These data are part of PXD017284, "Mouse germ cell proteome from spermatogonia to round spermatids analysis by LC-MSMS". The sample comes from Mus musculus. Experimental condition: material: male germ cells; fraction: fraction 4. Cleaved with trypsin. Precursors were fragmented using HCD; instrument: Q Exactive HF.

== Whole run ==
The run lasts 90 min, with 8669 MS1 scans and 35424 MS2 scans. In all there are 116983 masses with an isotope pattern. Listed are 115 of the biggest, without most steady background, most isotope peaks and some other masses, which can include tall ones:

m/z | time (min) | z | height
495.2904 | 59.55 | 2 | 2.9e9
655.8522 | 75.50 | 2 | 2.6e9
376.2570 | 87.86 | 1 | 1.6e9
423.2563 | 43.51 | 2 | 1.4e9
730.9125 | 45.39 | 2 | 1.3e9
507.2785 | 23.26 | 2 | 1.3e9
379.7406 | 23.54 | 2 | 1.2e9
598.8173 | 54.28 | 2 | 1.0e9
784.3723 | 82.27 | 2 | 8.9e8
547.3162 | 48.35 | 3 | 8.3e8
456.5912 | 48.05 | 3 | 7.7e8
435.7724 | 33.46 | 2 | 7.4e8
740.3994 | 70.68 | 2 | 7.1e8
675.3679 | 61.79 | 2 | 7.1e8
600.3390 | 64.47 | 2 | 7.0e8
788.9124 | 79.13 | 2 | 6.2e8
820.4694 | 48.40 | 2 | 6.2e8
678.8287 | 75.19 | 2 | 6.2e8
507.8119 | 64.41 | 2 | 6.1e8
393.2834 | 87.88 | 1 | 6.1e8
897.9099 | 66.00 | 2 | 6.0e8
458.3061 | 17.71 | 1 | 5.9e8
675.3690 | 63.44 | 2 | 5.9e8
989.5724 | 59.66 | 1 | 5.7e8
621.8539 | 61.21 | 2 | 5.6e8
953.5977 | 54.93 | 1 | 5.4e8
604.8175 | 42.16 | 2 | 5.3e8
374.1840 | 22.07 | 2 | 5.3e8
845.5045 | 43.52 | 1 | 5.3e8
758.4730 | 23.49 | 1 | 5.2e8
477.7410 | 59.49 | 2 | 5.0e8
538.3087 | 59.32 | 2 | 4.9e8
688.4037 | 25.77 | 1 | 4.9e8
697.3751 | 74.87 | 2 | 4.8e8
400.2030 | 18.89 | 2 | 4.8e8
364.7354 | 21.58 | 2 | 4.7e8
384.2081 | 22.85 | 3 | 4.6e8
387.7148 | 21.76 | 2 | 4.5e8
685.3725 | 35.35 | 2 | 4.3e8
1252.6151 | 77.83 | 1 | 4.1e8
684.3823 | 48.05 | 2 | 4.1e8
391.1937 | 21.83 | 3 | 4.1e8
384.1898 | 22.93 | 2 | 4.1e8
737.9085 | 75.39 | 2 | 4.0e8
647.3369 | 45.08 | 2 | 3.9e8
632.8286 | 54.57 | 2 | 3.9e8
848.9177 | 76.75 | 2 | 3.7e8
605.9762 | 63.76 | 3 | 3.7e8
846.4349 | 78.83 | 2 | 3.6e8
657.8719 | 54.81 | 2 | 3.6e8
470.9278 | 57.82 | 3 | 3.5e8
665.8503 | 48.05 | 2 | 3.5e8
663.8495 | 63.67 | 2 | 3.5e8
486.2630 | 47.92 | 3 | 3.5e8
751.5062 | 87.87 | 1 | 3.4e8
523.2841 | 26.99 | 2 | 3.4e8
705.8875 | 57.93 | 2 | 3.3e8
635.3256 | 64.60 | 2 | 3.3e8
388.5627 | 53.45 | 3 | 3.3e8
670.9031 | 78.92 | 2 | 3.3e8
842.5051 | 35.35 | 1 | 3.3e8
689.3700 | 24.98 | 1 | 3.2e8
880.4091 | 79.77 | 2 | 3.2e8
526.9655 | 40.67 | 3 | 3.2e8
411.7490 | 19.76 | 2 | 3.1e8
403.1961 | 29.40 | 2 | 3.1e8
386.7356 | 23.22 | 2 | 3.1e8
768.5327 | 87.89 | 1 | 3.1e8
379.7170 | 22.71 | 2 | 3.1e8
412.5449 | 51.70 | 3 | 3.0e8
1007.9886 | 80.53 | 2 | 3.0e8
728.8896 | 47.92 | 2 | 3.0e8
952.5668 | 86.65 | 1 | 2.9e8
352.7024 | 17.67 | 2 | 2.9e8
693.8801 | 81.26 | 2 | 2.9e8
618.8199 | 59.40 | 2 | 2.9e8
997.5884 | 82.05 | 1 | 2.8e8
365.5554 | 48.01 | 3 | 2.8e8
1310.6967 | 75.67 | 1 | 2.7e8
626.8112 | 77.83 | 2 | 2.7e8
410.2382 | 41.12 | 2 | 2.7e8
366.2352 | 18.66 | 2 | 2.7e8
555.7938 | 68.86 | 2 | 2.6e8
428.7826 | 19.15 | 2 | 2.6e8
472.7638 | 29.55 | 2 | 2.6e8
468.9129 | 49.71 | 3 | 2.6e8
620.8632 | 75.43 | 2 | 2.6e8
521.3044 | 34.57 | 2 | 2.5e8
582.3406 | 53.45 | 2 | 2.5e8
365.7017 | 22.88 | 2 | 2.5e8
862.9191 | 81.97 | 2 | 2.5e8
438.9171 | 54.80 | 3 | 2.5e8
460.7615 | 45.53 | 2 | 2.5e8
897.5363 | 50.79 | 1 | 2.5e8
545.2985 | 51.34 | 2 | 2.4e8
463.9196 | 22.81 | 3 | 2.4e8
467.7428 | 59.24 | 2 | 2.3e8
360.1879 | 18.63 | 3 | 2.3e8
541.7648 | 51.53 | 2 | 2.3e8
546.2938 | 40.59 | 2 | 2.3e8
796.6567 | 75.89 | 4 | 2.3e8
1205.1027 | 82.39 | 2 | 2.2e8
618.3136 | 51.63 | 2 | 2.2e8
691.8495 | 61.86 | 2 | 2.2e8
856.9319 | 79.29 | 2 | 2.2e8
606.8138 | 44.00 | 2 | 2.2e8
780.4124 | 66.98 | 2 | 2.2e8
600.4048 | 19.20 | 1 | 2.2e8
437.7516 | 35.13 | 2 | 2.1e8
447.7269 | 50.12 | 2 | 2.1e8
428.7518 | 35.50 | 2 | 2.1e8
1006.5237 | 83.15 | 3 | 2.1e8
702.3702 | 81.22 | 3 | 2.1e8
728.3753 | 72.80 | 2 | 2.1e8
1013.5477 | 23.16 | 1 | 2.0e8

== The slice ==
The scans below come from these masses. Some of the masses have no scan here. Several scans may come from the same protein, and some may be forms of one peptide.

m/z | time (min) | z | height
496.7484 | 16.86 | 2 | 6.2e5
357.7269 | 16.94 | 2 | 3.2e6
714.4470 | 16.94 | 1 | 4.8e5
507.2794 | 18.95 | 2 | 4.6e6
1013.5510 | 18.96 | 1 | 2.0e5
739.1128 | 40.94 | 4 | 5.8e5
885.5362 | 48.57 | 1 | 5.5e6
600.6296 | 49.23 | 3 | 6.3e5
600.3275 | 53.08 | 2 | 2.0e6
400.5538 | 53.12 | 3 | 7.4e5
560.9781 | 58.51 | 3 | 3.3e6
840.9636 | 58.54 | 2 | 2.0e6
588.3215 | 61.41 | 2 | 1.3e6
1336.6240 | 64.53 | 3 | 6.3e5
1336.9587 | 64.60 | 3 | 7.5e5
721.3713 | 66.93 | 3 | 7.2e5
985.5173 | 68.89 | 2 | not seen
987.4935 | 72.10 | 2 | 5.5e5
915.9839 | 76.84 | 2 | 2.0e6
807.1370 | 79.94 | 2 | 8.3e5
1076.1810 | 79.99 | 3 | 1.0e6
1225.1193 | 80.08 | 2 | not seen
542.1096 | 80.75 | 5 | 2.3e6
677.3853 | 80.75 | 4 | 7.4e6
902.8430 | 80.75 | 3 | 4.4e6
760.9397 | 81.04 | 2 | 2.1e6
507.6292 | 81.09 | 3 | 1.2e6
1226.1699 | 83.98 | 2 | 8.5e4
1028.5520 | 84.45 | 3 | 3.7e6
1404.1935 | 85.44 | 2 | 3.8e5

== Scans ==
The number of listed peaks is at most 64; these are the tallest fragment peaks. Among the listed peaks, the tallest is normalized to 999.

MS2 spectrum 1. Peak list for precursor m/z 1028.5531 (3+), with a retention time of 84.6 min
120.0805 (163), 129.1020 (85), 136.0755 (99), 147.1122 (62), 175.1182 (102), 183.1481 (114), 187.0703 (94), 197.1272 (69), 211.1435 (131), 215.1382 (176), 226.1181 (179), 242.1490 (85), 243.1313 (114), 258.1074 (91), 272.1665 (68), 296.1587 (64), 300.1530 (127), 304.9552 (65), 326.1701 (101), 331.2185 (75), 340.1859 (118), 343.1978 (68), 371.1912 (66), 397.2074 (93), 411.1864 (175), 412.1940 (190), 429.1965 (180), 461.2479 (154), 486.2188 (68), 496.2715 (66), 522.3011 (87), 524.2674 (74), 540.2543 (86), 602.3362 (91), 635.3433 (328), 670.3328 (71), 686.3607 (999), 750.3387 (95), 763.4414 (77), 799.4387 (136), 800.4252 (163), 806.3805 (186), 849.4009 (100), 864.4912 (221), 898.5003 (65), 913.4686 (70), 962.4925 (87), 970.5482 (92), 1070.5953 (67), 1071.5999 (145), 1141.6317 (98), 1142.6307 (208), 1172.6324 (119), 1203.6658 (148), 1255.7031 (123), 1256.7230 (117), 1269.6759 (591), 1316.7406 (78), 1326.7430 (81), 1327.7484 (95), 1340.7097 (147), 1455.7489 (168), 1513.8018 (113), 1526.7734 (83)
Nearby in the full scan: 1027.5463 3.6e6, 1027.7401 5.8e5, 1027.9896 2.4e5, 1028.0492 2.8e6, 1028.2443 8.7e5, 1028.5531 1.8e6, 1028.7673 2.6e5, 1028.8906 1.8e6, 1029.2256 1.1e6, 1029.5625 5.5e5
Top hit: ALSHILQTPIEILQADAPPIIVGEEYPR
Confidence: strong
Protein: Deubiquitinase OTUD6B (Otud6b, Q8K2H2)
Annotation: immonium Y at 136.0755 | y1 at 175.1182 | internal ADA at 258.1074 | y2 at 272.1665 | internal PIE at 340.1859 | internal LQT at 343.1978 | b5 at 522.3011 | b11(2+) at 602.3362 | y11(2+) at 635.3433 | y6 at 750.3387 | b7 at 763.4414 | y7 at 849.4009 | b8 at 864.4912 | y8 at 962.4925 | y10 at 1172.6324 | b11 at 1203.6658 | y11 at 1269.6759 | b12 at 1316.7406 | y12 at 1340.7097 | y13 at 1455.7489 | y14 at 1526.7734
Another precursor seems to contribute: EIADLGEALATAVIPQWQK/2 at m/z 1027.05, with y1 at 147.1122 | b2 at 243.1313 | b4 at 429.1965 | y3 at 461.2479 | y5 at 686.3607 | y6 at 799.4387 | y9 at 1070.5953 | y10 at 1141.6317

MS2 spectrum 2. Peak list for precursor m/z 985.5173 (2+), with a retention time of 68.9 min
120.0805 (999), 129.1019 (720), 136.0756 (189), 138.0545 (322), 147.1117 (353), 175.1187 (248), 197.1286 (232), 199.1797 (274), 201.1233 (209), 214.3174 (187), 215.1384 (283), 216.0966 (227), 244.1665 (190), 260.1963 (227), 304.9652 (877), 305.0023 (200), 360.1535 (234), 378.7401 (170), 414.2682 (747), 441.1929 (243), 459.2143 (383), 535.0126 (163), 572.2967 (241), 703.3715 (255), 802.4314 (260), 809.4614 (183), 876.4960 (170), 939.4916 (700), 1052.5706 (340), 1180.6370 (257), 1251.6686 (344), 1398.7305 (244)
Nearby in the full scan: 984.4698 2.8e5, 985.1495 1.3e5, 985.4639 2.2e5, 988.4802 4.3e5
Top hit: EITDLFAQLHVSSRPEK
Confidence: very strong
Protein: Protein FAM114A2 (Fam114a2, Q8VE88)
Annotation: immonium F at 120.0805 | y1-H2O at 129.1019 | y1 at 147.1117 | a2 at 215.1384 | b4-H2O at 441.1929 | b4 at 459.2143 | b5 at 572.2967 | y6 at 703.3715 | y7 at 802.4314 | y8 at 939.4916 | y9 at 1052.5706 | y10 at 1180.6370 | y11 at 1251.6686 | y12 at 1398.7305

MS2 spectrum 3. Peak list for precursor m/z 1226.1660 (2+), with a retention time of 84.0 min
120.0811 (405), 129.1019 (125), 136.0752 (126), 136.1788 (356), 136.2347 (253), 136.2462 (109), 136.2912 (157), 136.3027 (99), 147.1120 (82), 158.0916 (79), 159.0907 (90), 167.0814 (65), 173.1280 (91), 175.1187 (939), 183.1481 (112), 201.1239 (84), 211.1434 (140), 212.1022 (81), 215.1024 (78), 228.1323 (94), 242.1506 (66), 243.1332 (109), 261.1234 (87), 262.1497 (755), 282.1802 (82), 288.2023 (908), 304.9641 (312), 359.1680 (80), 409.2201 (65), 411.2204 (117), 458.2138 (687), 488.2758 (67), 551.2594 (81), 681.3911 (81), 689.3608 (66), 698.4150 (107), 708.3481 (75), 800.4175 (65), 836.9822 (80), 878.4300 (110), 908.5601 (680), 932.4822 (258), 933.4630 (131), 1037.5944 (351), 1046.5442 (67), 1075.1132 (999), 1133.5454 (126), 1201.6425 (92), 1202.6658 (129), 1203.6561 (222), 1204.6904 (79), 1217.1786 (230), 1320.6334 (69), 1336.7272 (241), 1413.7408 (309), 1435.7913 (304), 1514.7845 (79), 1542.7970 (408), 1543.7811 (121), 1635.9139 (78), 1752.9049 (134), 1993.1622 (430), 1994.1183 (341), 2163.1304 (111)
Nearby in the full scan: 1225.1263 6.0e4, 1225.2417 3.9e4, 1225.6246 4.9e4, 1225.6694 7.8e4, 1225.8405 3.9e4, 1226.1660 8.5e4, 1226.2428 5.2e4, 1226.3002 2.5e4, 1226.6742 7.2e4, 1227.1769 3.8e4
Top hit: WDRPLFTVVGLEEPLPLAEIR picked at isotope +1
Confidence: very strong
Protein: Protein KTI12 homolog (Kti12, Q9D1R2)
Annotation: immonium F at 120.0811 | y1-NH3 at 158.0916 | immonium W at 159.0907 | internal TV-CO at 173.1280 | y1 at 175.1187 | internal PL-CO at 183.1481 | internal TV at 201.1239 | internal PL at 211.1434 | internal LE at 243.1332 | internal PLA at 282.1802 | y2 at 288.2023 | internal PLAE at 411.2204 | b3 at 458.2138 | y4 at 488.2758 | y6-NH3 at 681.3911 | y6 at 698.4150 | y8 at 908.5601 | y9 at 1037.5944 | y19(2+) at 1075.1132 | parent-NH3(2+) at 1217.1786 | y12 at 1336.7272 | b12 at 1413.7408 | y13 at 1435.7913 | a13 at 1514.7845 | b13 at 1542.7970 | y15 at 1635.9139 | b15 at 1752.9049 | y18 at 1993.1622 | b19 at 2163.1304

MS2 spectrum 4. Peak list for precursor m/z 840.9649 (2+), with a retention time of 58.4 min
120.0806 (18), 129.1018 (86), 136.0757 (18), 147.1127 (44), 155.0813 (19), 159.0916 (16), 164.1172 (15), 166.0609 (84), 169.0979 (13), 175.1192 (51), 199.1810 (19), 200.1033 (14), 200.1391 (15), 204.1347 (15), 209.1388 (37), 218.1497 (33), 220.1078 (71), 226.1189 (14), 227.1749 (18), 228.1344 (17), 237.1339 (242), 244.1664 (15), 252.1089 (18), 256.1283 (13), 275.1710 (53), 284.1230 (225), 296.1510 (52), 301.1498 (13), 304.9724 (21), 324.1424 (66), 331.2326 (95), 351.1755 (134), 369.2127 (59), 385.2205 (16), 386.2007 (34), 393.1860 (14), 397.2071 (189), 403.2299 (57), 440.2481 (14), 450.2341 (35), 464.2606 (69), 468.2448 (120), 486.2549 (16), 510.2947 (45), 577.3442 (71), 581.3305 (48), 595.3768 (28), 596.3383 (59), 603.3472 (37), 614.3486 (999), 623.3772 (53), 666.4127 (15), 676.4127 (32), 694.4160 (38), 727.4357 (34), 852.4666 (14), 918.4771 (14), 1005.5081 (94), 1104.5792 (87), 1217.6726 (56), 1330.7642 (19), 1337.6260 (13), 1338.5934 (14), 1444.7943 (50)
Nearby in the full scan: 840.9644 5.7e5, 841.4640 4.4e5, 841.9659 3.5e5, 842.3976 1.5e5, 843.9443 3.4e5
Top hit: VHNLLVSSLDTVQAGK
Confidence: very strong
Protein: HEAT repeat-containing protein 5B (Heatr5b, Q8C547)
Annotation: y1-H2O at 129.1018 | y1 at 147.1127 | y2 at 204.1347 | a2 at 209.1388 | b2 at 237.1339 | y3 at 275.1710 | b3 at 351.1755 | y4-H2O at 385.2205 | y4-NH3 at 386.2007 | y4 at 403.2299 | b4 at 464.2606 | b5 at 577.3442 | y6 at 603.3472 | b6 at 676.4127 | y9 at 918.4771 | y10 at 1005.5081 | y11 at 1104.5792 | y12 at 1217.6726 | y13 at 1330.7642 | y14 at 1444.7943

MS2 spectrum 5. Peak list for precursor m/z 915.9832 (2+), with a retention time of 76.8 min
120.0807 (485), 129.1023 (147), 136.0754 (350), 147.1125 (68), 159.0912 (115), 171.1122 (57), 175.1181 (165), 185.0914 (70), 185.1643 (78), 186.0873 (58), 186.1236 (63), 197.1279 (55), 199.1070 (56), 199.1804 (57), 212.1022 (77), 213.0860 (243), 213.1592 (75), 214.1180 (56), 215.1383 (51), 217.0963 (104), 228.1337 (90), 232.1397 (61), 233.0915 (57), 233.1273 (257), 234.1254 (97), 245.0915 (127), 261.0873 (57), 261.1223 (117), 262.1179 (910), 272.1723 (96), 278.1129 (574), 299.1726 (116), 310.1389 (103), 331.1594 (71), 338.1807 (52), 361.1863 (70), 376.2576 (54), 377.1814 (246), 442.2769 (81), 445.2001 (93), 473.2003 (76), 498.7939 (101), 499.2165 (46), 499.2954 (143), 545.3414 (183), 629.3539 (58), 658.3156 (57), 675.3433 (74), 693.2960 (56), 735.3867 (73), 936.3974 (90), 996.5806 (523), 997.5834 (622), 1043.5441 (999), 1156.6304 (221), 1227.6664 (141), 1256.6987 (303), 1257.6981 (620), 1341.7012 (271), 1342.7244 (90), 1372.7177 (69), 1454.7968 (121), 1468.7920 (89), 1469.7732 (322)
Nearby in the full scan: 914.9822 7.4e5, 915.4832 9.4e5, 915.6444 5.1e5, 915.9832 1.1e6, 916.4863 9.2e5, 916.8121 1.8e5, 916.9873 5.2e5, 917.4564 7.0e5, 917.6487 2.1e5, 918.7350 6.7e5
Top hit: YNVINALPNTADSLIGR
Confidence: very strong
Protein: Protein FAM135A (Fam135a, Q6NS59)
Annotation: immonium Y at 136.0754 | y1 at 175.1181 | y2 at 232.1397 | b2-NH3 at 261.0873 | b2 at 278.1129 | internal INA at 299.1726 | b3 at 377.1814 | internal PNTAD at 499.2165 | y5 at 545.3414 | b6-NH3 at 658.3156 | b6 at 675.3433 | y10 at 1043.5441 | y11 at 1156.6304 | y12 at 1227.6664 | y13 at 1341.7012 | y14 at 1454.7968

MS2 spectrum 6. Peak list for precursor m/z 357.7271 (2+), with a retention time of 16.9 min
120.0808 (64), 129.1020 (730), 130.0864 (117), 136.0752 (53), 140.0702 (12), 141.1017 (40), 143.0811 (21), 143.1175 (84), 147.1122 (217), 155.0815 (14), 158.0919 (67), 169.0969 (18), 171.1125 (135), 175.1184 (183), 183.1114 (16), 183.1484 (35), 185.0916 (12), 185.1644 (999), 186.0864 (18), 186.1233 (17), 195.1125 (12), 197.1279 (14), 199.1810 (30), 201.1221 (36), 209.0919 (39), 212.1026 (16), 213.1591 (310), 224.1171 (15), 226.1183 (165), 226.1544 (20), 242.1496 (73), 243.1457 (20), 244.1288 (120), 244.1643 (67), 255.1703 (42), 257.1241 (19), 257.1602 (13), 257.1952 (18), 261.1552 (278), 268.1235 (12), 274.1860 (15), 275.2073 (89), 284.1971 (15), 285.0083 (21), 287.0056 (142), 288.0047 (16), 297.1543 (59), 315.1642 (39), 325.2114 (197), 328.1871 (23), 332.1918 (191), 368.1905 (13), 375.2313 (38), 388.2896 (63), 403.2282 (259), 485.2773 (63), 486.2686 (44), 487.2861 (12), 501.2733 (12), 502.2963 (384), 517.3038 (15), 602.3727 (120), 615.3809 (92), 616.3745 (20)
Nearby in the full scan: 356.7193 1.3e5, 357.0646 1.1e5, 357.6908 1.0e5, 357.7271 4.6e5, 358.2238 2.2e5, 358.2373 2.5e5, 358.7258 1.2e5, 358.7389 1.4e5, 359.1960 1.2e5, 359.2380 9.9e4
Top hit: VLVAANK
Confidence: very strong
Protein: HEAT repeat-containing protein 5B (Heatr5b, Q8C547) (or a close relative)
Annotation: y1-H2O at 129.1020 | y1-NH3 at 130.0864 | internal AA at 143.0811 | internal VA-CO at 143.1175 | y1 at 147.1122 | internal AN-CO at 158.0919 | internal VA at 171.1125 | a2 at 185.1644 | internal AN at 186.0864 | b2 at 213.1591 | internal VAA at 242.1496 | y2-H2O at 243.1457 | y2-NH3 at 244.1288 | internal AAN at 257.1241 | y2 at 261.1552 | internal LVA at 284.1971 | y3-NH3 at 315.1642 | y3 at 332.1918 | y4 at 403.2282 | y5 at 502.2963 | y6 at 615.3809

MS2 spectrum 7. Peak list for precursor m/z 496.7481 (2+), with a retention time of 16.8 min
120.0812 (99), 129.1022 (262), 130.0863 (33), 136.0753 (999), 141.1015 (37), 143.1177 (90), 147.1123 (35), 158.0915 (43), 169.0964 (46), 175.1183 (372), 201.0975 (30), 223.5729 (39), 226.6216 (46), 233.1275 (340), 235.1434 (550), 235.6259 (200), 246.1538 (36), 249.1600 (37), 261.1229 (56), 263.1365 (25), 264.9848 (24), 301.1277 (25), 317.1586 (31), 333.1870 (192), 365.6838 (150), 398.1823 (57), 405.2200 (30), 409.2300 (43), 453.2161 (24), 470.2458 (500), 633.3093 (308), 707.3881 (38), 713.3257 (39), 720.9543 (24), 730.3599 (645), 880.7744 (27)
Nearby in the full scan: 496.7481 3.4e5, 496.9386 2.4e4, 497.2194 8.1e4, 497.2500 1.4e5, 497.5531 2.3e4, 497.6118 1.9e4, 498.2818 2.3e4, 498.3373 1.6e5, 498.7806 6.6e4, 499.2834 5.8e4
Top hit: YVPYHSAR
Confidence: very strong
Protein: Protein FAM135A (Fam135a, Q6NS59)
Annotation: immonium Y at 136.0753 | y1-NH3 at 158.0915 | y1 at 175.1183 | y4-H2O(2+) at 226.6216 | internal PY-CO at 233.1275 | a2 at 235.1434 | y4(2+) at 235.6259 | y2 at 246.1538 | internal PY at 261.1229 | b2 at 263.1365 | internal YH at 301.1277 | y5(2+) at 317.1586 | y3 at 333.1870 | y6(2+) at 365.6838 | internal PYH at 398.1823 | y4-NH3 at 453.2161 | y4 at 470.2458 | y5 at 633.3093 | y6 at 730.3599

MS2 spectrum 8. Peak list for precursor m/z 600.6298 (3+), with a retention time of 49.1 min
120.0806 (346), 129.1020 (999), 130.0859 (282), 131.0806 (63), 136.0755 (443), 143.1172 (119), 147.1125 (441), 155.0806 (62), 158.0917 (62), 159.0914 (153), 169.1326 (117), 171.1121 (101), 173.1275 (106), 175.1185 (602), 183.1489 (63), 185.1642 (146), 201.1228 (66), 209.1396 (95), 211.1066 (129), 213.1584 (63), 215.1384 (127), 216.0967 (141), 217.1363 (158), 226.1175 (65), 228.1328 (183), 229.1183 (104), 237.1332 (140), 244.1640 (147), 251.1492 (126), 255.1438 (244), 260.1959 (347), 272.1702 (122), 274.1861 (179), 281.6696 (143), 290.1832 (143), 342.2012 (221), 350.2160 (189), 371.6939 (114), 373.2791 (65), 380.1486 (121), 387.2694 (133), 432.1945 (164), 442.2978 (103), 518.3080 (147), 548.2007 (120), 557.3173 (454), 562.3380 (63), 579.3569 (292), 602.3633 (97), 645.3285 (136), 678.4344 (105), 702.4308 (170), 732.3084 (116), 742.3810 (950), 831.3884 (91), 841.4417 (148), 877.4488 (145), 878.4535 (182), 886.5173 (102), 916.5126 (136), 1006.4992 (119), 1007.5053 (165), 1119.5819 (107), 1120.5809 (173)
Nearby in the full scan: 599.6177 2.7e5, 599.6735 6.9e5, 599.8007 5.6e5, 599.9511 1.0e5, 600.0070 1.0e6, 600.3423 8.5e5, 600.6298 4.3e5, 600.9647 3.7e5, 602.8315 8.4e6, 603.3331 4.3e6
Top hit: VQGADFFGHVPPSASQR
Confidence: strong
Protein: Lysine-specific histone demethylase 1B (Kdm1b, Q8CIG3)
Annotation: immonium F at 120.0806 | y1-NH3 at 158.0917 | y1 at 175.1185 | b2-NH3 at 211.1066 | b2 at 228.1328 | y7(2+) at 371.6939 | y6 at 645.3285 | y7 at 742.3810 | y8 at 841.4417

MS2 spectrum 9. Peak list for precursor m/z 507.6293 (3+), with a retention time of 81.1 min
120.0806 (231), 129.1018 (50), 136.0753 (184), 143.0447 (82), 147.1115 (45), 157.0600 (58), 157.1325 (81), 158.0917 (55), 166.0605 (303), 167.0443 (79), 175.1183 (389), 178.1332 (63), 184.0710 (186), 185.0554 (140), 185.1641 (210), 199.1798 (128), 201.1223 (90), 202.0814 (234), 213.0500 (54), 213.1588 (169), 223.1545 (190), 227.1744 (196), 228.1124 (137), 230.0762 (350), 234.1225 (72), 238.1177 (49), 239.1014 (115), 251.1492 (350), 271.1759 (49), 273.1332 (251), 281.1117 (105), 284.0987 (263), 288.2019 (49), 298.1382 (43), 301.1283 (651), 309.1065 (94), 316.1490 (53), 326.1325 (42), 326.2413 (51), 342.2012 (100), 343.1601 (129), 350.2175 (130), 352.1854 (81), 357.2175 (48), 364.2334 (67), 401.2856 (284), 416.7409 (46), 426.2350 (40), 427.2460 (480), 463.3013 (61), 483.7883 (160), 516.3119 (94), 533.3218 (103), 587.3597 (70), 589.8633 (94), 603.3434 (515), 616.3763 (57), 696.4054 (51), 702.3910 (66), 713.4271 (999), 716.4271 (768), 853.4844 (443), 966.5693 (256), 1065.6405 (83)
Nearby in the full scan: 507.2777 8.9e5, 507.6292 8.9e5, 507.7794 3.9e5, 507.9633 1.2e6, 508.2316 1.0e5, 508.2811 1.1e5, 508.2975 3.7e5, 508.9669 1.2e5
Top hit: NDLLVLHLSDLIR
Confidence: very strong
Protein: HEAT repeat-containing protein 5B (Heatr5b, Q8C547)
Annotation: y1-NH3 at 158.0917 | y1 at 175.1183 | internal LV-CO at 185.1641 | internal LL-CO at 199.1798 | internal LS at 201.1223 | a2 at 202.0814 | b2-NH3 at 213.0500 | internal LV at 213.1588 | internal LH-CO at 223.1545 | internal LL at 227.1744 | b2 at 230.0762 | internal LH at 251.1492 | y2-NH3 at 271.1759 | y2 at 288.2019 | internal LSD-H2O at 298.1382 | internal LSD at 316.1490 | b3-NH3 at 326.1325 | internal LLV at 326.2413 | internal DLL at 342.2012 | b3 at 343.1601 | internal VLH at 350.2175 | internal LHL at 364.2334 | y3 at 401.2856 | y7(2+) at 427.2460 | internal LVLH at 463.3013 | y8(2+) at 483.7883 | y4 at 516.3119 | y9(2+) at 533.3218 | y10(2+) at 589.8633 | y5 at 603.3434 | y6 at 716.4271 | y7 at 853.4844 | y8 at 966.5693 | y9 at 1065.6405

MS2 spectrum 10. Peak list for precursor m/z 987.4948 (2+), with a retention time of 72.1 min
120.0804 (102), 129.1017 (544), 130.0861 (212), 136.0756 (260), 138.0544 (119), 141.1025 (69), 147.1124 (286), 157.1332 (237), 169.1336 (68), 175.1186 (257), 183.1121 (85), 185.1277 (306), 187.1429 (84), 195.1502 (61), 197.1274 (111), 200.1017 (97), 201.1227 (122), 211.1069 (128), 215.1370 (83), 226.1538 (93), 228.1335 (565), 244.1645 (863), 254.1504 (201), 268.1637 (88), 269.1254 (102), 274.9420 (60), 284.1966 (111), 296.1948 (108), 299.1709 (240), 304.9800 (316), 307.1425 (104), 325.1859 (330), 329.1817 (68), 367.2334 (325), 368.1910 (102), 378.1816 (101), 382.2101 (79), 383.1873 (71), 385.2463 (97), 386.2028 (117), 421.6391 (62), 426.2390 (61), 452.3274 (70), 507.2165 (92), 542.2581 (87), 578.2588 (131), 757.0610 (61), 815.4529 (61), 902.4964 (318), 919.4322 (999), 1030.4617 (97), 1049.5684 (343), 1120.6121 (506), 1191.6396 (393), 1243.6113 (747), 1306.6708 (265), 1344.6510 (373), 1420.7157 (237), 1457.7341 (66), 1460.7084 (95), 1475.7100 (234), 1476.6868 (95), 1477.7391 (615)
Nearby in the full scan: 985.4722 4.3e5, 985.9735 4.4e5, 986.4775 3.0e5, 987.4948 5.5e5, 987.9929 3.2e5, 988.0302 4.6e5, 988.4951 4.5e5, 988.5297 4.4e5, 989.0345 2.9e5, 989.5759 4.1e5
Top hit: VQASLMTPVQPMLAEAC[+57.0215]K
Confidence: very strong
Protein: DNA ligase 3 (Lig3, P97386)
Annotation: y1-H2O at 129.1017 | y1-NH3 at 130.0861 | y1 at 147.1124 | b2-NH3 at 211.1069 | b2 at 228.1335 | b3 at 299.1709 | y2 at 307.1425 | internal PVQ at 325.1859 | b4-H2O at 368.1910 | y3 at 378.1816 | b4 at 386.2028 | y4 at 507.2165 | y5 at 578.2588 | y8 at 919.4322 | y9-NH3 at 1030.4617 | y11 at 1243.6113 | y12 at 1344.6510 | y13 at 1475.7100

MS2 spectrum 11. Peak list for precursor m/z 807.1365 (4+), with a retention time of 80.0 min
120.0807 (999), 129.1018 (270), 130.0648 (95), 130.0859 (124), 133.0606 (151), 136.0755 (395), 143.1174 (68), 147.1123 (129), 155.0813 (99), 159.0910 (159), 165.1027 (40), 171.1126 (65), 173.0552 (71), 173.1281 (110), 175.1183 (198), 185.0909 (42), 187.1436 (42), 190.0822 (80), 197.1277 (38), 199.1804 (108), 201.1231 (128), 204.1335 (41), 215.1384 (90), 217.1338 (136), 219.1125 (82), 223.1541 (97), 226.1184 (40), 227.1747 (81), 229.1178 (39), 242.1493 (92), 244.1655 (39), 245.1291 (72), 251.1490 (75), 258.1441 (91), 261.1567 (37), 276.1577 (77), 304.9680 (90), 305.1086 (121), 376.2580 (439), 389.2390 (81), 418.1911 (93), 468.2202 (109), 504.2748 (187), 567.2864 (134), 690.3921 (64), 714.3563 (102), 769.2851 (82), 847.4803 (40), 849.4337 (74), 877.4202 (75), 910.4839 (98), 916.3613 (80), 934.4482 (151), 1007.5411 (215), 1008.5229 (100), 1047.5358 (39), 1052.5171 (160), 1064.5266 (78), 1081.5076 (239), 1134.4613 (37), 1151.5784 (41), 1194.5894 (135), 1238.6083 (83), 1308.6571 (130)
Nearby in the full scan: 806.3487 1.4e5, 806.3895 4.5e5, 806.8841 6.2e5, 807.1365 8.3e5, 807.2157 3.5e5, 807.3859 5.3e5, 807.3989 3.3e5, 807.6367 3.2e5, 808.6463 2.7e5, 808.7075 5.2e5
Top hit: SWDHNEFFAQFAGDHTLLTPGYSTIIEK picked at isotope +1
Confidence: strong
Protein: Lysine-specific histone demethylase 1B (Kdm1b, Q8CIG3)
Annotation: immonium F at 120.0807 | y1-H2O at 129.1018 | y1-NH3 at 130.0859 | immonium Y at 136.0755 | y1 at 147.1123 | immonium W at 159.0910 | y2-H2O at 258.1441 | y2 at 276.1577 | y3 at 389.2390 | y9(2+) at 504.2748 | y6 at 690.3921 | b6 at 769.2851 | y8 at 910.4839 | b7 at 916.3613 | y9 at 1007.5411 | b9 at 1134.4613

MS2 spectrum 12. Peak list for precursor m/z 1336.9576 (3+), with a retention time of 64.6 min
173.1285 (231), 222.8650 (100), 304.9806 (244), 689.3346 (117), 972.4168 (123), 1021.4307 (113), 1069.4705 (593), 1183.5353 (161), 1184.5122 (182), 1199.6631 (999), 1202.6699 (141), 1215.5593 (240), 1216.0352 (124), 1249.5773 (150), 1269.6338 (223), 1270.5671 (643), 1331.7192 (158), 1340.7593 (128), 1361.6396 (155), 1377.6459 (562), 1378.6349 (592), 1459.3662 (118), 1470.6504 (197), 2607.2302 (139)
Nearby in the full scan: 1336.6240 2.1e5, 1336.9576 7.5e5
Top hit: SLPPNMNSVTAHTVQPPYLSTGQDTVSNPSYMNQSSR picked at isotope +3
Confidence: weak
Protein: Signal transducing adapter molecule 2 (Stam2, O88811), if the peptide is right
Annotation: a2 at 173.1285 | y8 at 972.4168 | y9 at 1069.4705 | y10 at 1183.5353 | b12 at 1249.5773 | y11 at 1270.5671 | y13 at 1470.6504

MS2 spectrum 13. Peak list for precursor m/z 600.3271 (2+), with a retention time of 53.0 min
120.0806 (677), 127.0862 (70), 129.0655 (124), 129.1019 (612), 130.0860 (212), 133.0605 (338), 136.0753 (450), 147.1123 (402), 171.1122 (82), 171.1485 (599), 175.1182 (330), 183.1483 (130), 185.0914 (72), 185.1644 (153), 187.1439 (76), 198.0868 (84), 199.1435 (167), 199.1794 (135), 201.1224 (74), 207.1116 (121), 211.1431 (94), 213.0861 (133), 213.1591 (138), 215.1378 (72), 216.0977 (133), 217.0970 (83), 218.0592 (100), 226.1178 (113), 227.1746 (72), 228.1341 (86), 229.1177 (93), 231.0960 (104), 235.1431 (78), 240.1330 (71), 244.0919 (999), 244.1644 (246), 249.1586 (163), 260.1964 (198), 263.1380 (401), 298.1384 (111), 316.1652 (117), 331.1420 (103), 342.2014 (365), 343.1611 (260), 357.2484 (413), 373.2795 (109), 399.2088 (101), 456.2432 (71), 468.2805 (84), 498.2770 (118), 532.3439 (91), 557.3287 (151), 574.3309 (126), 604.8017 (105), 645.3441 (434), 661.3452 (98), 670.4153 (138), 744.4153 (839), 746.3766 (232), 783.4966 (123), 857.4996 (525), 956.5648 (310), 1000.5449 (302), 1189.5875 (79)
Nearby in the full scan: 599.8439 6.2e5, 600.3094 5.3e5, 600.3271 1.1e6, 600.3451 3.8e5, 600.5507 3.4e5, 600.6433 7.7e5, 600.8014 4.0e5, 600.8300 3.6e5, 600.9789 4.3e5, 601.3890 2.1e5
Top hit: N[+0.9840]QVLVFVHSR
Confidence: strong
Other possibilities: NQ[+0.9840]VLVFVHSR (very weak)
These differ only in where the modification sits.
Protein: U5 small nuclear ribonucleoprotein 200 kDa helicase (Snrnp200, Q6P4T2)
Annotation (best match): immonium F at 120.0806 | y1 at 175.1182 | a2 at 216.0977 | b2 at 244.0919 | b3 at 343.1611 | y3 at 399.2088 | b4 at 456.2432 | y4 at 498.2770 | y5 at 645.3441 | y6 at 744.4153 | y7 at 857.4996 | y8 at 956.5648

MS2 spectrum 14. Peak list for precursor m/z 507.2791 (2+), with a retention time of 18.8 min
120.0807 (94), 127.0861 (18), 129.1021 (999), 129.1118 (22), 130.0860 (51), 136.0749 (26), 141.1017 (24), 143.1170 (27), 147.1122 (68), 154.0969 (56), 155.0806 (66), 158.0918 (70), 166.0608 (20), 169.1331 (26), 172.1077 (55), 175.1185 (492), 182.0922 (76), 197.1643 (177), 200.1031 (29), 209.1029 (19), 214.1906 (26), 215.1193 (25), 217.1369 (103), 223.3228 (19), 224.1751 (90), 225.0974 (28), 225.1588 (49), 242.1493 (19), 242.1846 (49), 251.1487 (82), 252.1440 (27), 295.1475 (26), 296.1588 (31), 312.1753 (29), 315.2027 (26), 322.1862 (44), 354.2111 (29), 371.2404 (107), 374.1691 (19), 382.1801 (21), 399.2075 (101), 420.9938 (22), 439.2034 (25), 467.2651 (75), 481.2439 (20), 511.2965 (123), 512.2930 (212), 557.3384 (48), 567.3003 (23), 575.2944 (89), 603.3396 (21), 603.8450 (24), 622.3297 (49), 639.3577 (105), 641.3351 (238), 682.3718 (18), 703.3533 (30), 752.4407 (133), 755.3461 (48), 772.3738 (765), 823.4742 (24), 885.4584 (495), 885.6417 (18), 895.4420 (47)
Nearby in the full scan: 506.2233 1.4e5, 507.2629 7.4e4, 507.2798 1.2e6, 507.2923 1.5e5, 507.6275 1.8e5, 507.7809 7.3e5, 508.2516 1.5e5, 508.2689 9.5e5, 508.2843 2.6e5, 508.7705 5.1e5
Top hit: KLMELSHR
Confidence: very strong
Protein: Nuclear pore complex protein Nup54 (Nup54, Q8BTS4)
Annotation: immonium R at 129.1118 | y1-NH3 at 158.0918 | y1 at 175.1185 | a2 at 214.1906 | b2-H2O at 224.1751 | internal SH at 225.0974 | b2-NH3 at 225.1588 | b2 at 242.1846 | y2-NH3 at 295.1475 | y2 at 312.1753 | y3-NH3 at 382.1801 | y3 at 399.2075 | y4 at 512.2930 | y5 at 641.3351 | y6-NH3 at 755.3461 | y6 at 772.3738 | y7 at 885.4584

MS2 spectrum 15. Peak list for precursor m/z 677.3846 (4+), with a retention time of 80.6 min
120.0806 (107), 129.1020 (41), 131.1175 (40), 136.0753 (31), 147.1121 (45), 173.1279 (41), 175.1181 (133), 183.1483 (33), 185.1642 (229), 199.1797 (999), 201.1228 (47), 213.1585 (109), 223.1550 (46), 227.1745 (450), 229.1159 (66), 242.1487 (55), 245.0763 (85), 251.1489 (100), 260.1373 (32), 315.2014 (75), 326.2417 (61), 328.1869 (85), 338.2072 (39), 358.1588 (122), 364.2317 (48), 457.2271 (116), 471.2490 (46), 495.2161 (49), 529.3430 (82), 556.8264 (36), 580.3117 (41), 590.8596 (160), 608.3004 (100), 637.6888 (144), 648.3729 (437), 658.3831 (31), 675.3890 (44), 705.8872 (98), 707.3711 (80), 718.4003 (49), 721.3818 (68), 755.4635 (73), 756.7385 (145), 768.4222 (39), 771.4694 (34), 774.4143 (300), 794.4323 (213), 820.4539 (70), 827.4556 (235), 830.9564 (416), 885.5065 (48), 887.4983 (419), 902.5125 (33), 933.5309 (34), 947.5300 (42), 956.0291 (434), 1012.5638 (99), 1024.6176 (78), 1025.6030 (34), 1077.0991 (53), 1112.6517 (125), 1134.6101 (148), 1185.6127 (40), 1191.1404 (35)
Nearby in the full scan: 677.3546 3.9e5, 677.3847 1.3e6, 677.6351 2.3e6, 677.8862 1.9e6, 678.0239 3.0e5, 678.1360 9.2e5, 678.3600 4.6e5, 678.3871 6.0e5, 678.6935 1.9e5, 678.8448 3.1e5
Top hit: LIVLDEIHLLHDDRGPVLEALVAR
Confidence: very strong
Protein: U5 small nuclear ribonucleoprotein 200 kDa helicase (Snrnp200, Q6P4T2)
Annotation: y1 at 175.1181 | internal IV-CO at 185.1642 | a2 at 199.1797 | internal LD-CO at 201.1228 | internal IV at 213.1585 | internal IH-CO at 223.1550 | b2 at 227.1745 | internal LD at 229.1159 | internal DE at 245.0763 | internal IH at 251.1489 | b3 at 326.2417 | internal VLD at 328.1869 | internal LDE at 358.1588 | internal IHL at 364.2317 | internal VLDE at 457.2271 | internal DEIH at 495.2161 | y5 at 529.3430 | y11(2+) at 590.8596 | y17(3+) at 637.6888 | y12(2+) at 648.3729 | y6 at 658.3831 | y18(3+) at 675.3890 | y13(2+) at 705.8872 | y19(3+) at 718.4003 | y20(3+) at 756.7385 | y7 at 771.4694 | y14(2+) at 774.4143 | y21(3+) at 794.4323 | y22(3+) at 827.4556 | y15(2+) at 830.9564 | y16(2+) at 887.4983 | b8 at 933.5309 | y17(2+) at 956.0291 | y18(2+) at 1012.5638 | y10 at 1024.6176 | y19(2+) at 1077.0991 | y20(2+) at 1134.6101 | y21(2+) at 1191.1404

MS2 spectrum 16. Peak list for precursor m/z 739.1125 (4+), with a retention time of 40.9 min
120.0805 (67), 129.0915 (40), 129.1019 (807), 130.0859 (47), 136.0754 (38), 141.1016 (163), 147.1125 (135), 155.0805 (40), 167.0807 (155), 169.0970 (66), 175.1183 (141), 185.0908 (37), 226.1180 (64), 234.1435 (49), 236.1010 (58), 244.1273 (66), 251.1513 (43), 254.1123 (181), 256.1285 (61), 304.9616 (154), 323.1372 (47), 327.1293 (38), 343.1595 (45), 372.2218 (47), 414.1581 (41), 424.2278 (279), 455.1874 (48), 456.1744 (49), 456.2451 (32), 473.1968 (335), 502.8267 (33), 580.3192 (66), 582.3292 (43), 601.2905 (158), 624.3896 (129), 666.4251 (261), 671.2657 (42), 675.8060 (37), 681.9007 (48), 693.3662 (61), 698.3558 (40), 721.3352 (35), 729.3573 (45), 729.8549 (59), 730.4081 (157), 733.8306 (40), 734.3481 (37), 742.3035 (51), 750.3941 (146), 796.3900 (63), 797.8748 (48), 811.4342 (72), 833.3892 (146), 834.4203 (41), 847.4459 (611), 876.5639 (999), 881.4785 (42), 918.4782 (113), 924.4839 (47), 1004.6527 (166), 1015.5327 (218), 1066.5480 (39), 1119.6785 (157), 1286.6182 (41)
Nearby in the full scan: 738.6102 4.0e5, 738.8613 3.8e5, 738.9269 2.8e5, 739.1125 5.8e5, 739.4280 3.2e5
Top hit: KFSGFSAAKPNN[+0.9840]SEQAPSSPAPGTSLSASK picked at isotope +2
Confidence: weak
Other possibilities: KFSGFSAAKPN[+0.9840]NSEQAPSSPAPGTSLSASK picked at isotope +2 (weak); KFSGFSAAKPNNSEQ[+0.9840]APSSPAPGTSLSASK picked at isotope +2 (very weak)
Protein: DNA ligase 3 (Lig3, P97386)
Annotation (best match): immonium F at 120.0805 | y1-H2O at 129.1019 | y1-NH3 at 130.0859 | y1 at 147.1125 | internal APG at 226.1180 | y2 at 234.1435 | internal APS at 256.1285 | internal PNN[+0.9840] at 327.1293 | internal APSS at 343.1595 | internal PNN[+0.9840]S at 414.1581 | y9(2+) at 424.2278 | internal PGTSL at 456.2451 | y7 at 693.3662 | b14(2+) at 733.8306 | parent-NH3(4+) at 734.3481 | y8 at 750.3941 | b8 at 796.3900 | b15(2+) at 797.8748 | b16(2+) at 833.3892 | y9 at 847.4459 | y10 at 918.4782 | b9 at 924.4839 | y11 at 1015.5327 | y27-NH3(2+) at 1286.6182

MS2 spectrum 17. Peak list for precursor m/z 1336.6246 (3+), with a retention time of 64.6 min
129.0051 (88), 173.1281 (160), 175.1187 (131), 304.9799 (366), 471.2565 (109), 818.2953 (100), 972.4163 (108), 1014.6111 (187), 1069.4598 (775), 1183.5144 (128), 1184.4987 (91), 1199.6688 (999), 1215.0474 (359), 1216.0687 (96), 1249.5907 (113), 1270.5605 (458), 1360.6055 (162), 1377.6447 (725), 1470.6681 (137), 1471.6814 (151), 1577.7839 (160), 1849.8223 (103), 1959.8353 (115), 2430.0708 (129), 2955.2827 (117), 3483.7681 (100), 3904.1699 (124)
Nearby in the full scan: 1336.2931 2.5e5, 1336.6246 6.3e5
Top hit: SLPPNMNSVTAHTVQPPYLSTGQDTVSNPSYMNQSSR picked at isotope +2
Confidence: weak
Protein: Signal transducing adapter molecule 2 (Stam2, O88811), if the peptide is right
Annotation: a2 at 173.1281 | y1 at 175.1187 | internal PPYL at 471.2565 | y8 at 972.4163 | y9 at 1069.4598 | y10 at 1183.5144 | y22(2+) at 1215.0474 | b12 at 1249.5907 | y11 at 1270.5605 | y13 at 1470.6681 | y13 iso1 at 1471.6814 | b15 at 1577.7839

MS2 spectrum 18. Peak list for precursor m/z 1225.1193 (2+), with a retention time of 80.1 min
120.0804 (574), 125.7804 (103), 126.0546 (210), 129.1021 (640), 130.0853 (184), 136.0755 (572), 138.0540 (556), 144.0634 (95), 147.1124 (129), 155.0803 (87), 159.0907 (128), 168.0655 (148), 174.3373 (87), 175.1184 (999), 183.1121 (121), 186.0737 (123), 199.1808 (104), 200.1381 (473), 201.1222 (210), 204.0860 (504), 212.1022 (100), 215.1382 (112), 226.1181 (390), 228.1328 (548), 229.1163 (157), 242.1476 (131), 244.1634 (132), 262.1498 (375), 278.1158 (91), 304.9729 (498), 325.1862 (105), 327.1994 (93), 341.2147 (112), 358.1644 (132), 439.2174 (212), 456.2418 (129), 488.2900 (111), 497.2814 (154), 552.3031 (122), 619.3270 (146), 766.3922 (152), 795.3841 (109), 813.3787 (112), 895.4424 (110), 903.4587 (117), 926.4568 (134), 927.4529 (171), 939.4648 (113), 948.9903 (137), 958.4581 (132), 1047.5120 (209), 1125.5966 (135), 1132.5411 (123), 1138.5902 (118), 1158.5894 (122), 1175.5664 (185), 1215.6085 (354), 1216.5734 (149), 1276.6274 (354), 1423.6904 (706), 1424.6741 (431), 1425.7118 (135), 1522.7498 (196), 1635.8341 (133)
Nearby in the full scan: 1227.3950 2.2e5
Top hit: QVLDLEDLVFTQGSHFMANKR picked at isotope +1
Confidence: very strong
Protein: U5 small nuclear ribonucleoprotein 200 kDa helicase (Snrnp200, Q6P4T2)
Annotation: immonium F at 120.0804 | y1 at 175.1184 | a2 at 200.1381 | internal LD-CO at 201.1222 | b2 at 228.1328 | internal LD at 229.1163 | b3 at 341.2147 | b4-NH3 at 439.2174 | b4 at 456.2418 | y4 at 488.2900 | b5-NH3 at 552.3031 | y5 at 619.3270 | y6 at 766.3922 | b7-H2O at 795.3841 | y7 at 903.4587 | y9 at 1047.5120 | y10 at 1175.5664 | parent-H2O(2+) at 1215.6085 | y11 at 1276.6274 | y12 at 1423.6904 | y13 at 1522.7498 | y14 at 1635.8341

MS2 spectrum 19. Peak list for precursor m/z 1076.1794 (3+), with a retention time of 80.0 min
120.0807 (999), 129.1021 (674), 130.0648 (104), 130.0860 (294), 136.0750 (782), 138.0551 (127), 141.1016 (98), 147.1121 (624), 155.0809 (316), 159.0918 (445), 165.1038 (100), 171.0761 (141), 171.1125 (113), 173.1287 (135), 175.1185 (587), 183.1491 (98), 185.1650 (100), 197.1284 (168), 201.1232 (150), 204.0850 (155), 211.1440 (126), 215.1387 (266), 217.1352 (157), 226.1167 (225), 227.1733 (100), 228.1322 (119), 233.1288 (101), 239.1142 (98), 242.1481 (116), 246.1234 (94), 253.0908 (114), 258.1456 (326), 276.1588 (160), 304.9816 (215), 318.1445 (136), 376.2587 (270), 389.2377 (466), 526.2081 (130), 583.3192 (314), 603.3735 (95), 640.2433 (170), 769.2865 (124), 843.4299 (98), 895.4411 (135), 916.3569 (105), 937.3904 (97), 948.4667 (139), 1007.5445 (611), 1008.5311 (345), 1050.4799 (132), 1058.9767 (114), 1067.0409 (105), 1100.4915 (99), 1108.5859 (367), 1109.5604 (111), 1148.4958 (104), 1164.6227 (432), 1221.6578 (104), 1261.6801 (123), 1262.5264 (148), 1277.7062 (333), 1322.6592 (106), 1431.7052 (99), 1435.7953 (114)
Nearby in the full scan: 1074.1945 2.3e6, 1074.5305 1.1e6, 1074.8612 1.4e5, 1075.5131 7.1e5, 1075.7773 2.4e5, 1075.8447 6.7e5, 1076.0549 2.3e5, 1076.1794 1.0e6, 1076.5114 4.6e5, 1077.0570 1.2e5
Top hit: SWDHNEFFAQFAGDHTLLTPGYSTIIEK picked at isotope +2
Confidence: strong
Protein: Lysine-specific histone demethylase 1B (Kdm1b, Q8CIG3)
Annotation: immonium F at 120.0807 | y1-H2O at 129.1021 | y1-NH3 at 130.0860 | immonium Y at 136.0750 | y1 at 147.1121 | internal PG at 155.0809 | immonium W at 159.0918 | internal TL-H2O at 197.1284 | internal TL at 215.1387 | internal LL at 227.1733 | internal HT at 239.1142 | a2 at 246.1234 | internal DH at 253.0908 | y2-H2O at 258.1456 | y2 at 276.1588 | internal PGY at 318.1445 | y3 at 389.2377 | b4 at 526.2081 | y5 at 603.3735 | b5 at 640.2433 | b6 at 769.2865 | b7 at 916.3569 | b16-NH3(2+) at 937.3904 | y9 at 1007.5445 | b18-NH3(2+) at 1050.4799 | b18(2+) at 1058.9767 | b19-H2O(2+) at 1100.4915 | y10 at 1108.5859 | y11 at 1221.6578 | b10 at 1262.5264 | y13 at 1435.7953

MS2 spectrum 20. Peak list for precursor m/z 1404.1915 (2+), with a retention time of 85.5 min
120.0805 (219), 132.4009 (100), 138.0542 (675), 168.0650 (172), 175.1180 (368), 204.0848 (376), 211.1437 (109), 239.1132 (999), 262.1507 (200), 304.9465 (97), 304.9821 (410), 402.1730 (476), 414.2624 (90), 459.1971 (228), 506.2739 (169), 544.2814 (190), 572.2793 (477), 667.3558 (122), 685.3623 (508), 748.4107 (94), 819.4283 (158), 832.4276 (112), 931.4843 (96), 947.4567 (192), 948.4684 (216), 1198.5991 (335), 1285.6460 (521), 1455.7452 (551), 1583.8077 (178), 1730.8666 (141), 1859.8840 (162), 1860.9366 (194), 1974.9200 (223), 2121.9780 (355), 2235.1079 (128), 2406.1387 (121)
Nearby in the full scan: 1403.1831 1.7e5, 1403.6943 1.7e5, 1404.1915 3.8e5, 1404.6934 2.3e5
Top hit: THYGLLFDEFQGLSHLEALEMLSR picked at isotope +1
Confidence: very strong
Protein: Protein FAM114A2 (Fam114a2, Q8VE88)
Annotation: immonium F at 120.0805 | y1 at 175.1180 | b2 at 239.1132 | y2 at 262.1507 | b3 at 402.1730 | b4 at 459.1971 | y4 at 506.2739 | a5 at 544.2814 | b5 at 572.2793 | b6-H2O at 667.3558 | b6 at 685.3623 | y6 at 748.4107 | y7 at 819.4283 | b7 at 832.4276 | b8 at 947.4567 | y8 at 948.4684 | y10 at 1198.5991 | y11 at 1285.6460 | y13 at 1455.7452 | y14 at 1583.8077 | y15 at 1730.8666 | y16 at 1859.8840 | y17 at 1974.9200 | y18 at 2121.9780 | y19 at 2235.1079

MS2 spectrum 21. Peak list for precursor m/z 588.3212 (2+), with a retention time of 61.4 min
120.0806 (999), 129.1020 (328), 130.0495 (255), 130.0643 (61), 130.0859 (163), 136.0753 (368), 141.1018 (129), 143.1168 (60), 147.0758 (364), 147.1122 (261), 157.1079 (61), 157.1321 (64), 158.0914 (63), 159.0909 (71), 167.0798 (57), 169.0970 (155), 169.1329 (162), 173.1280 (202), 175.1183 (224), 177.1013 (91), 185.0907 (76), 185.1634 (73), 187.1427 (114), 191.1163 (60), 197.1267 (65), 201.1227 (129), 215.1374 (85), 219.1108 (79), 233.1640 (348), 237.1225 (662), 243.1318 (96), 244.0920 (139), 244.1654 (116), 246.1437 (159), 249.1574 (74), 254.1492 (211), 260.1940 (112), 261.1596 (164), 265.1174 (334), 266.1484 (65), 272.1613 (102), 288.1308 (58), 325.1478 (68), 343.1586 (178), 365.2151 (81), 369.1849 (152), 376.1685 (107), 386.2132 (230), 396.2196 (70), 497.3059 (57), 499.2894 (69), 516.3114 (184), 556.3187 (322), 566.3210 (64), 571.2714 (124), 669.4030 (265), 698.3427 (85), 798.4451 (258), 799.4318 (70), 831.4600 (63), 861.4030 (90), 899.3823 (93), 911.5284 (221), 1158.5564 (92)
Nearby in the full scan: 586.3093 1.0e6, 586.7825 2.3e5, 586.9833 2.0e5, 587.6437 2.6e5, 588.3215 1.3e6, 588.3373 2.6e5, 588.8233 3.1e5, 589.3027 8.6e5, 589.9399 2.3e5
Top hit: TYIELGLPGGR
Confidence: very strong
Protein: Protein FAM135A (Fam135a, Q6NS59)
Annotation: immonium Y at 136.0753 | y1-H2O at 157.1079 | y1-NH3 at 158.0914 | y1 at 175.1183 | a2 at 237.1225 | b2 at 265.1174 | y4-NH3 at 369.1849 | y4 at 386.2132 | y6 at 556.3187 | y7 at 669.4030 | y8 at 798.4451 | y9 at 911.5284

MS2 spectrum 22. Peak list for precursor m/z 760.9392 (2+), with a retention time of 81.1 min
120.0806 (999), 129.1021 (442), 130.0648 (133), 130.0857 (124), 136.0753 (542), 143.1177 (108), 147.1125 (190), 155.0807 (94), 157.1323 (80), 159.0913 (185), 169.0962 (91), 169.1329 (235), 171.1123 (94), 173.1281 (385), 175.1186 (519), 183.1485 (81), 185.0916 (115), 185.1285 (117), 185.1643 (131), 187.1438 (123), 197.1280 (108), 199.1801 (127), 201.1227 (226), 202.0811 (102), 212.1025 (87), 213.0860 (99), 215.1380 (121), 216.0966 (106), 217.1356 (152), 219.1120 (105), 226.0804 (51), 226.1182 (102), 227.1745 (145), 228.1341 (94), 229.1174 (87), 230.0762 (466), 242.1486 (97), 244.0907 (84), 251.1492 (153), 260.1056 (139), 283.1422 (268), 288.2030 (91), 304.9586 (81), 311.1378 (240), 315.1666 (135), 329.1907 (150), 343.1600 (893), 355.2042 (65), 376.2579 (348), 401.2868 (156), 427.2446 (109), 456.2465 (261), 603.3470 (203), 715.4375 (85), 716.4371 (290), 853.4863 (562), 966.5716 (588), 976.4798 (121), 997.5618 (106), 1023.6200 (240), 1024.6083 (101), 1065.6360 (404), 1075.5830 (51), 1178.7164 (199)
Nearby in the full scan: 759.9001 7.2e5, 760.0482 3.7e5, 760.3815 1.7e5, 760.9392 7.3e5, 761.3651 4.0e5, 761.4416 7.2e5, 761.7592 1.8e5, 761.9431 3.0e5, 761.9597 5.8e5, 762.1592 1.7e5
Same neutral mass as scan 9, in a different charge state and at about the same time. Recurring here: scan 9's y2, y3, y5, y6, y7, y7(2+), y8 and y9.
Top hit: NDLLVLHLSDLIR
Confidence: very strong
Protein: HEAT repeat-containing protein 5B (Heatr5b, Q8C547)
Annotation: y1 at 175.1186 | a2 at 202.0811 | b2 at 230.0762 | y2 at 288.2030 | a3 at 315.1666 | b3 at 343.1600 | y3 at 401.2868 | y7(2+) at 427.2446 | b4 at 456.2465 | y5 at 603.3470 | y6 at 716.4371 | y7 at 853.4863 | y8 at 966.5716 | y9 at 1065.6360 | y10 at 1178.7164

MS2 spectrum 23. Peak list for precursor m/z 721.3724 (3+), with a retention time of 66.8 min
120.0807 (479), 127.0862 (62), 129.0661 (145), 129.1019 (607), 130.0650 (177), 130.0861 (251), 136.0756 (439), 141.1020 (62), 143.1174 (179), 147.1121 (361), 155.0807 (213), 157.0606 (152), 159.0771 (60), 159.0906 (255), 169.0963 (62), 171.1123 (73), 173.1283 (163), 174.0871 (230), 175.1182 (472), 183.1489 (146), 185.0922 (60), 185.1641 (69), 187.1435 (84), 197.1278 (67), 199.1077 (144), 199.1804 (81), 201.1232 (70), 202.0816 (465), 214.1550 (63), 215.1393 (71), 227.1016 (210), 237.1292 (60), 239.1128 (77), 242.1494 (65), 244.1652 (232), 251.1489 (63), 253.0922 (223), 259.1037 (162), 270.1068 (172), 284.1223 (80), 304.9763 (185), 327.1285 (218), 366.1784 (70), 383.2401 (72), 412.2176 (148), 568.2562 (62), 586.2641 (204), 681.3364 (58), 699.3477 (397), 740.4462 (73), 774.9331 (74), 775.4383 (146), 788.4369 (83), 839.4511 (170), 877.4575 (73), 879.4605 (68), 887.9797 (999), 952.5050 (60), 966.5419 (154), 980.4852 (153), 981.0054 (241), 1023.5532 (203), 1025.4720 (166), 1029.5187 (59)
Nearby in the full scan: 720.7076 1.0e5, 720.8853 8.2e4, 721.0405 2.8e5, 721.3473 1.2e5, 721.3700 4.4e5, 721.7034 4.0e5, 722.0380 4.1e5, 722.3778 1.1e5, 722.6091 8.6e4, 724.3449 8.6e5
Top hit: NSGEPENTYILRPIFQQR
Confidence: strong
Protein: Dynein light chain Tctex-type protein 2B (Dynlt2b, Q9CQ66)
Annotation: immonium F at 120.0807 | immonium Y at 136.0756 | a2 at 174.0871 | y1 at 175.1182 | b2 at 202.0816 | b3 at 259.1037 | internal GEP at 284.1223 | y12(2+) at 774.9331 | y6 at 788.4369 | y13(2+) at 839.4511 | y14-NH3(2+) at 879.4605 | y14(2+) at 887.9797 | y15(2+) at 952.5050 | y16(2+) at 981.0054
Another precursor seems to contribute: HTVTM[+15.9949]IPGDGIGPELMLHVK/3 at m/z 721.04, with y1 at 147.1121 | b2 at 239.1128 | y3 at 383.2401 | b5 at 586.2641 | b6 at 699.3477 | y6 at 740.4462 | y8 at 966.5419 | b10 at 1025.4720

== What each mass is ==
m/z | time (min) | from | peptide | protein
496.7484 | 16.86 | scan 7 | YVPYHSAR | Fam135a
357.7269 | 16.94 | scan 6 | VLVAANK | Heatr5b (or a close relative)
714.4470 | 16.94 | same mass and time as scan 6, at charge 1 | VLVAANK | Heatr5b (or a close relative)
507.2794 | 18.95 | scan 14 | KLMELSHR | Nup54
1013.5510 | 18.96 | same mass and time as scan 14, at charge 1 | KLMELSHR | Nup54
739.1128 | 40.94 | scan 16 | KFSGFSAAKPNN[+0.9840]SEQAPSSPAPGTSLSASK picked at isotope +2 (uncertain) | Lig3
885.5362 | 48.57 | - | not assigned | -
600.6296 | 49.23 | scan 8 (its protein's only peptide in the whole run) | VQGADFFGHVPPSASQR | Kdm1b (rests on one peptide)
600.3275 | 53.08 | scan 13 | N[+0.9840]QVLVFVHSR (site uncertain) | Snrnp200
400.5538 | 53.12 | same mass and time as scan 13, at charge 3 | N[+0.9840]QVLVFVHSR (site uncertain) | Snrnp200
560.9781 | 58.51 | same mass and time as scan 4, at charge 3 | VHNLLVSSLDTVQAGK | Heatr5b
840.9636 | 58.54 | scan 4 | VHNLLVSSLDTVQAGK | Heatr5b
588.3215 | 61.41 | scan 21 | TYIELGLPGGR | Fam135a
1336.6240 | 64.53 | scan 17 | SLPPNMNSVTAHTVQPPYLSTGQDTVSNPSYMNQSSR picked at isotope +2 (uncertain) | Stam2, if the peptide is right
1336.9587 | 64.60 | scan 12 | SLPPNMNSVTAHTVQPPYLSTGQDTVSNPSYMNQSSR picked at isotope +3 (uncertain) | Stam2, if the peptide is right
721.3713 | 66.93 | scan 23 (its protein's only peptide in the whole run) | NSGEPENTYILRPIFQQR | Dynlt2b (rests on one peptide)
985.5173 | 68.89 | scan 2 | EITDLFAQLHVSSRPEK | Fam114a2
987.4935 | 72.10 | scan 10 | VQASLMTPVQPMLAEAC[+57.0215]K | Lig3
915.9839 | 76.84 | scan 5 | YNVINALPNTADSLIGR | Fam135a
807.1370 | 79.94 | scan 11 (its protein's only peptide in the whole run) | SWDHNEFFAQFAGDHTLLTPGYSTIIEK picked at isotope +1 | Kdm1b (rests on one peptide)
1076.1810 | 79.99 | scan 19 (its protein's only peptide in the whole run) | SWDHNEFFAQFAGDHTLLTPGYSTIIEK picked at isotope +2 | Kdm1b (rests on one peptide)
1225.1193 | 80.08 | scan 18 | QVLDLEDLVFTQGSHFMANKR picked at isotope +1 | Snrnp200
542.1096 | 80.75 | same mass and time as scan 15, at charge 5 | LIVLDEIHLLHDDRGPVLEALVAR | Snrnp200
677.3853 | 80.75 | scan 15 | LIVLDEIHLLHDDRGPVLEALVAR | Snrnp200
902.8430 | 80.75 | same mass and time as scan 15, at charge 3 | LIVLDEIHLLHDDRGPVLEALVAR | Snrnp200
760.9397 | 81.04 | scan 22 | NDLLVLHLSDLIR | Heatr5b
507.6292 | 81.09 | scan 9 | NDLLVLHLSDLIR | Heatr5b
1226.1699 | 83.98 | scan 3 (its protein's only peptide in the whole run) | WDRPLFTVVGLEEPLPLAEIR picked at isotope +1 | Kti12 (rests on one peptide)
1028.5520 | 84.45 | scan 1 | ALSHILQTPIEILQADAPPIIVGEEYPR | Otud6b
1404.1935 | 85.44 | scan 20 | THYGLLFDEFQGLSHLEALEMLSR picked at isotope +1 | Fam114a2

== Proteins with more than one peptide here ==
- Scans 2 and 20: 2 peptides of Protein FAM114A2 (Fam114a2, Q8VE88). These scans cover residues 231-254 and 308-324 of its 497 residues.
- Scans 4, 6, 9 and 22: 3 peptides of HEAT repeat-containing protein 5B (Heatr5b, Q8C547). These scans cover residues 36-42, 1285-1297 and 1388-1403 of its 2070 residues. 1 of the peptides could also come from a close relative.
- Scans 5, 7 and 21: 3 peptides of Protein FAM135A (Fam135a, Q6NS59). These scans cover residues 1260-1270, 1418-1425 and 1464-1480 of its 1506 residues.
- Scans 8, 11 and 19: 2 peptides of Lysine-specific histone demethylase 1B (Kdm1b, Q8CIG3). These scans cover residues 564-591 and 681-697 of its 826 residues.
- Scans 10 and 16: 2 peptides of DNA ligase 3 (Lig3, P97386). These scans cover residues 226-255 and 478-495 of its 1015 residues.
- Scans 13, 15 and 18: 3 peptides of U5 small nuclear ribonucleoprotein 200 kDa helicase (Snrnp200, Q6P4T2). These scans cover residues 407-427, 611-634 and 719-728 of its 2136 residues.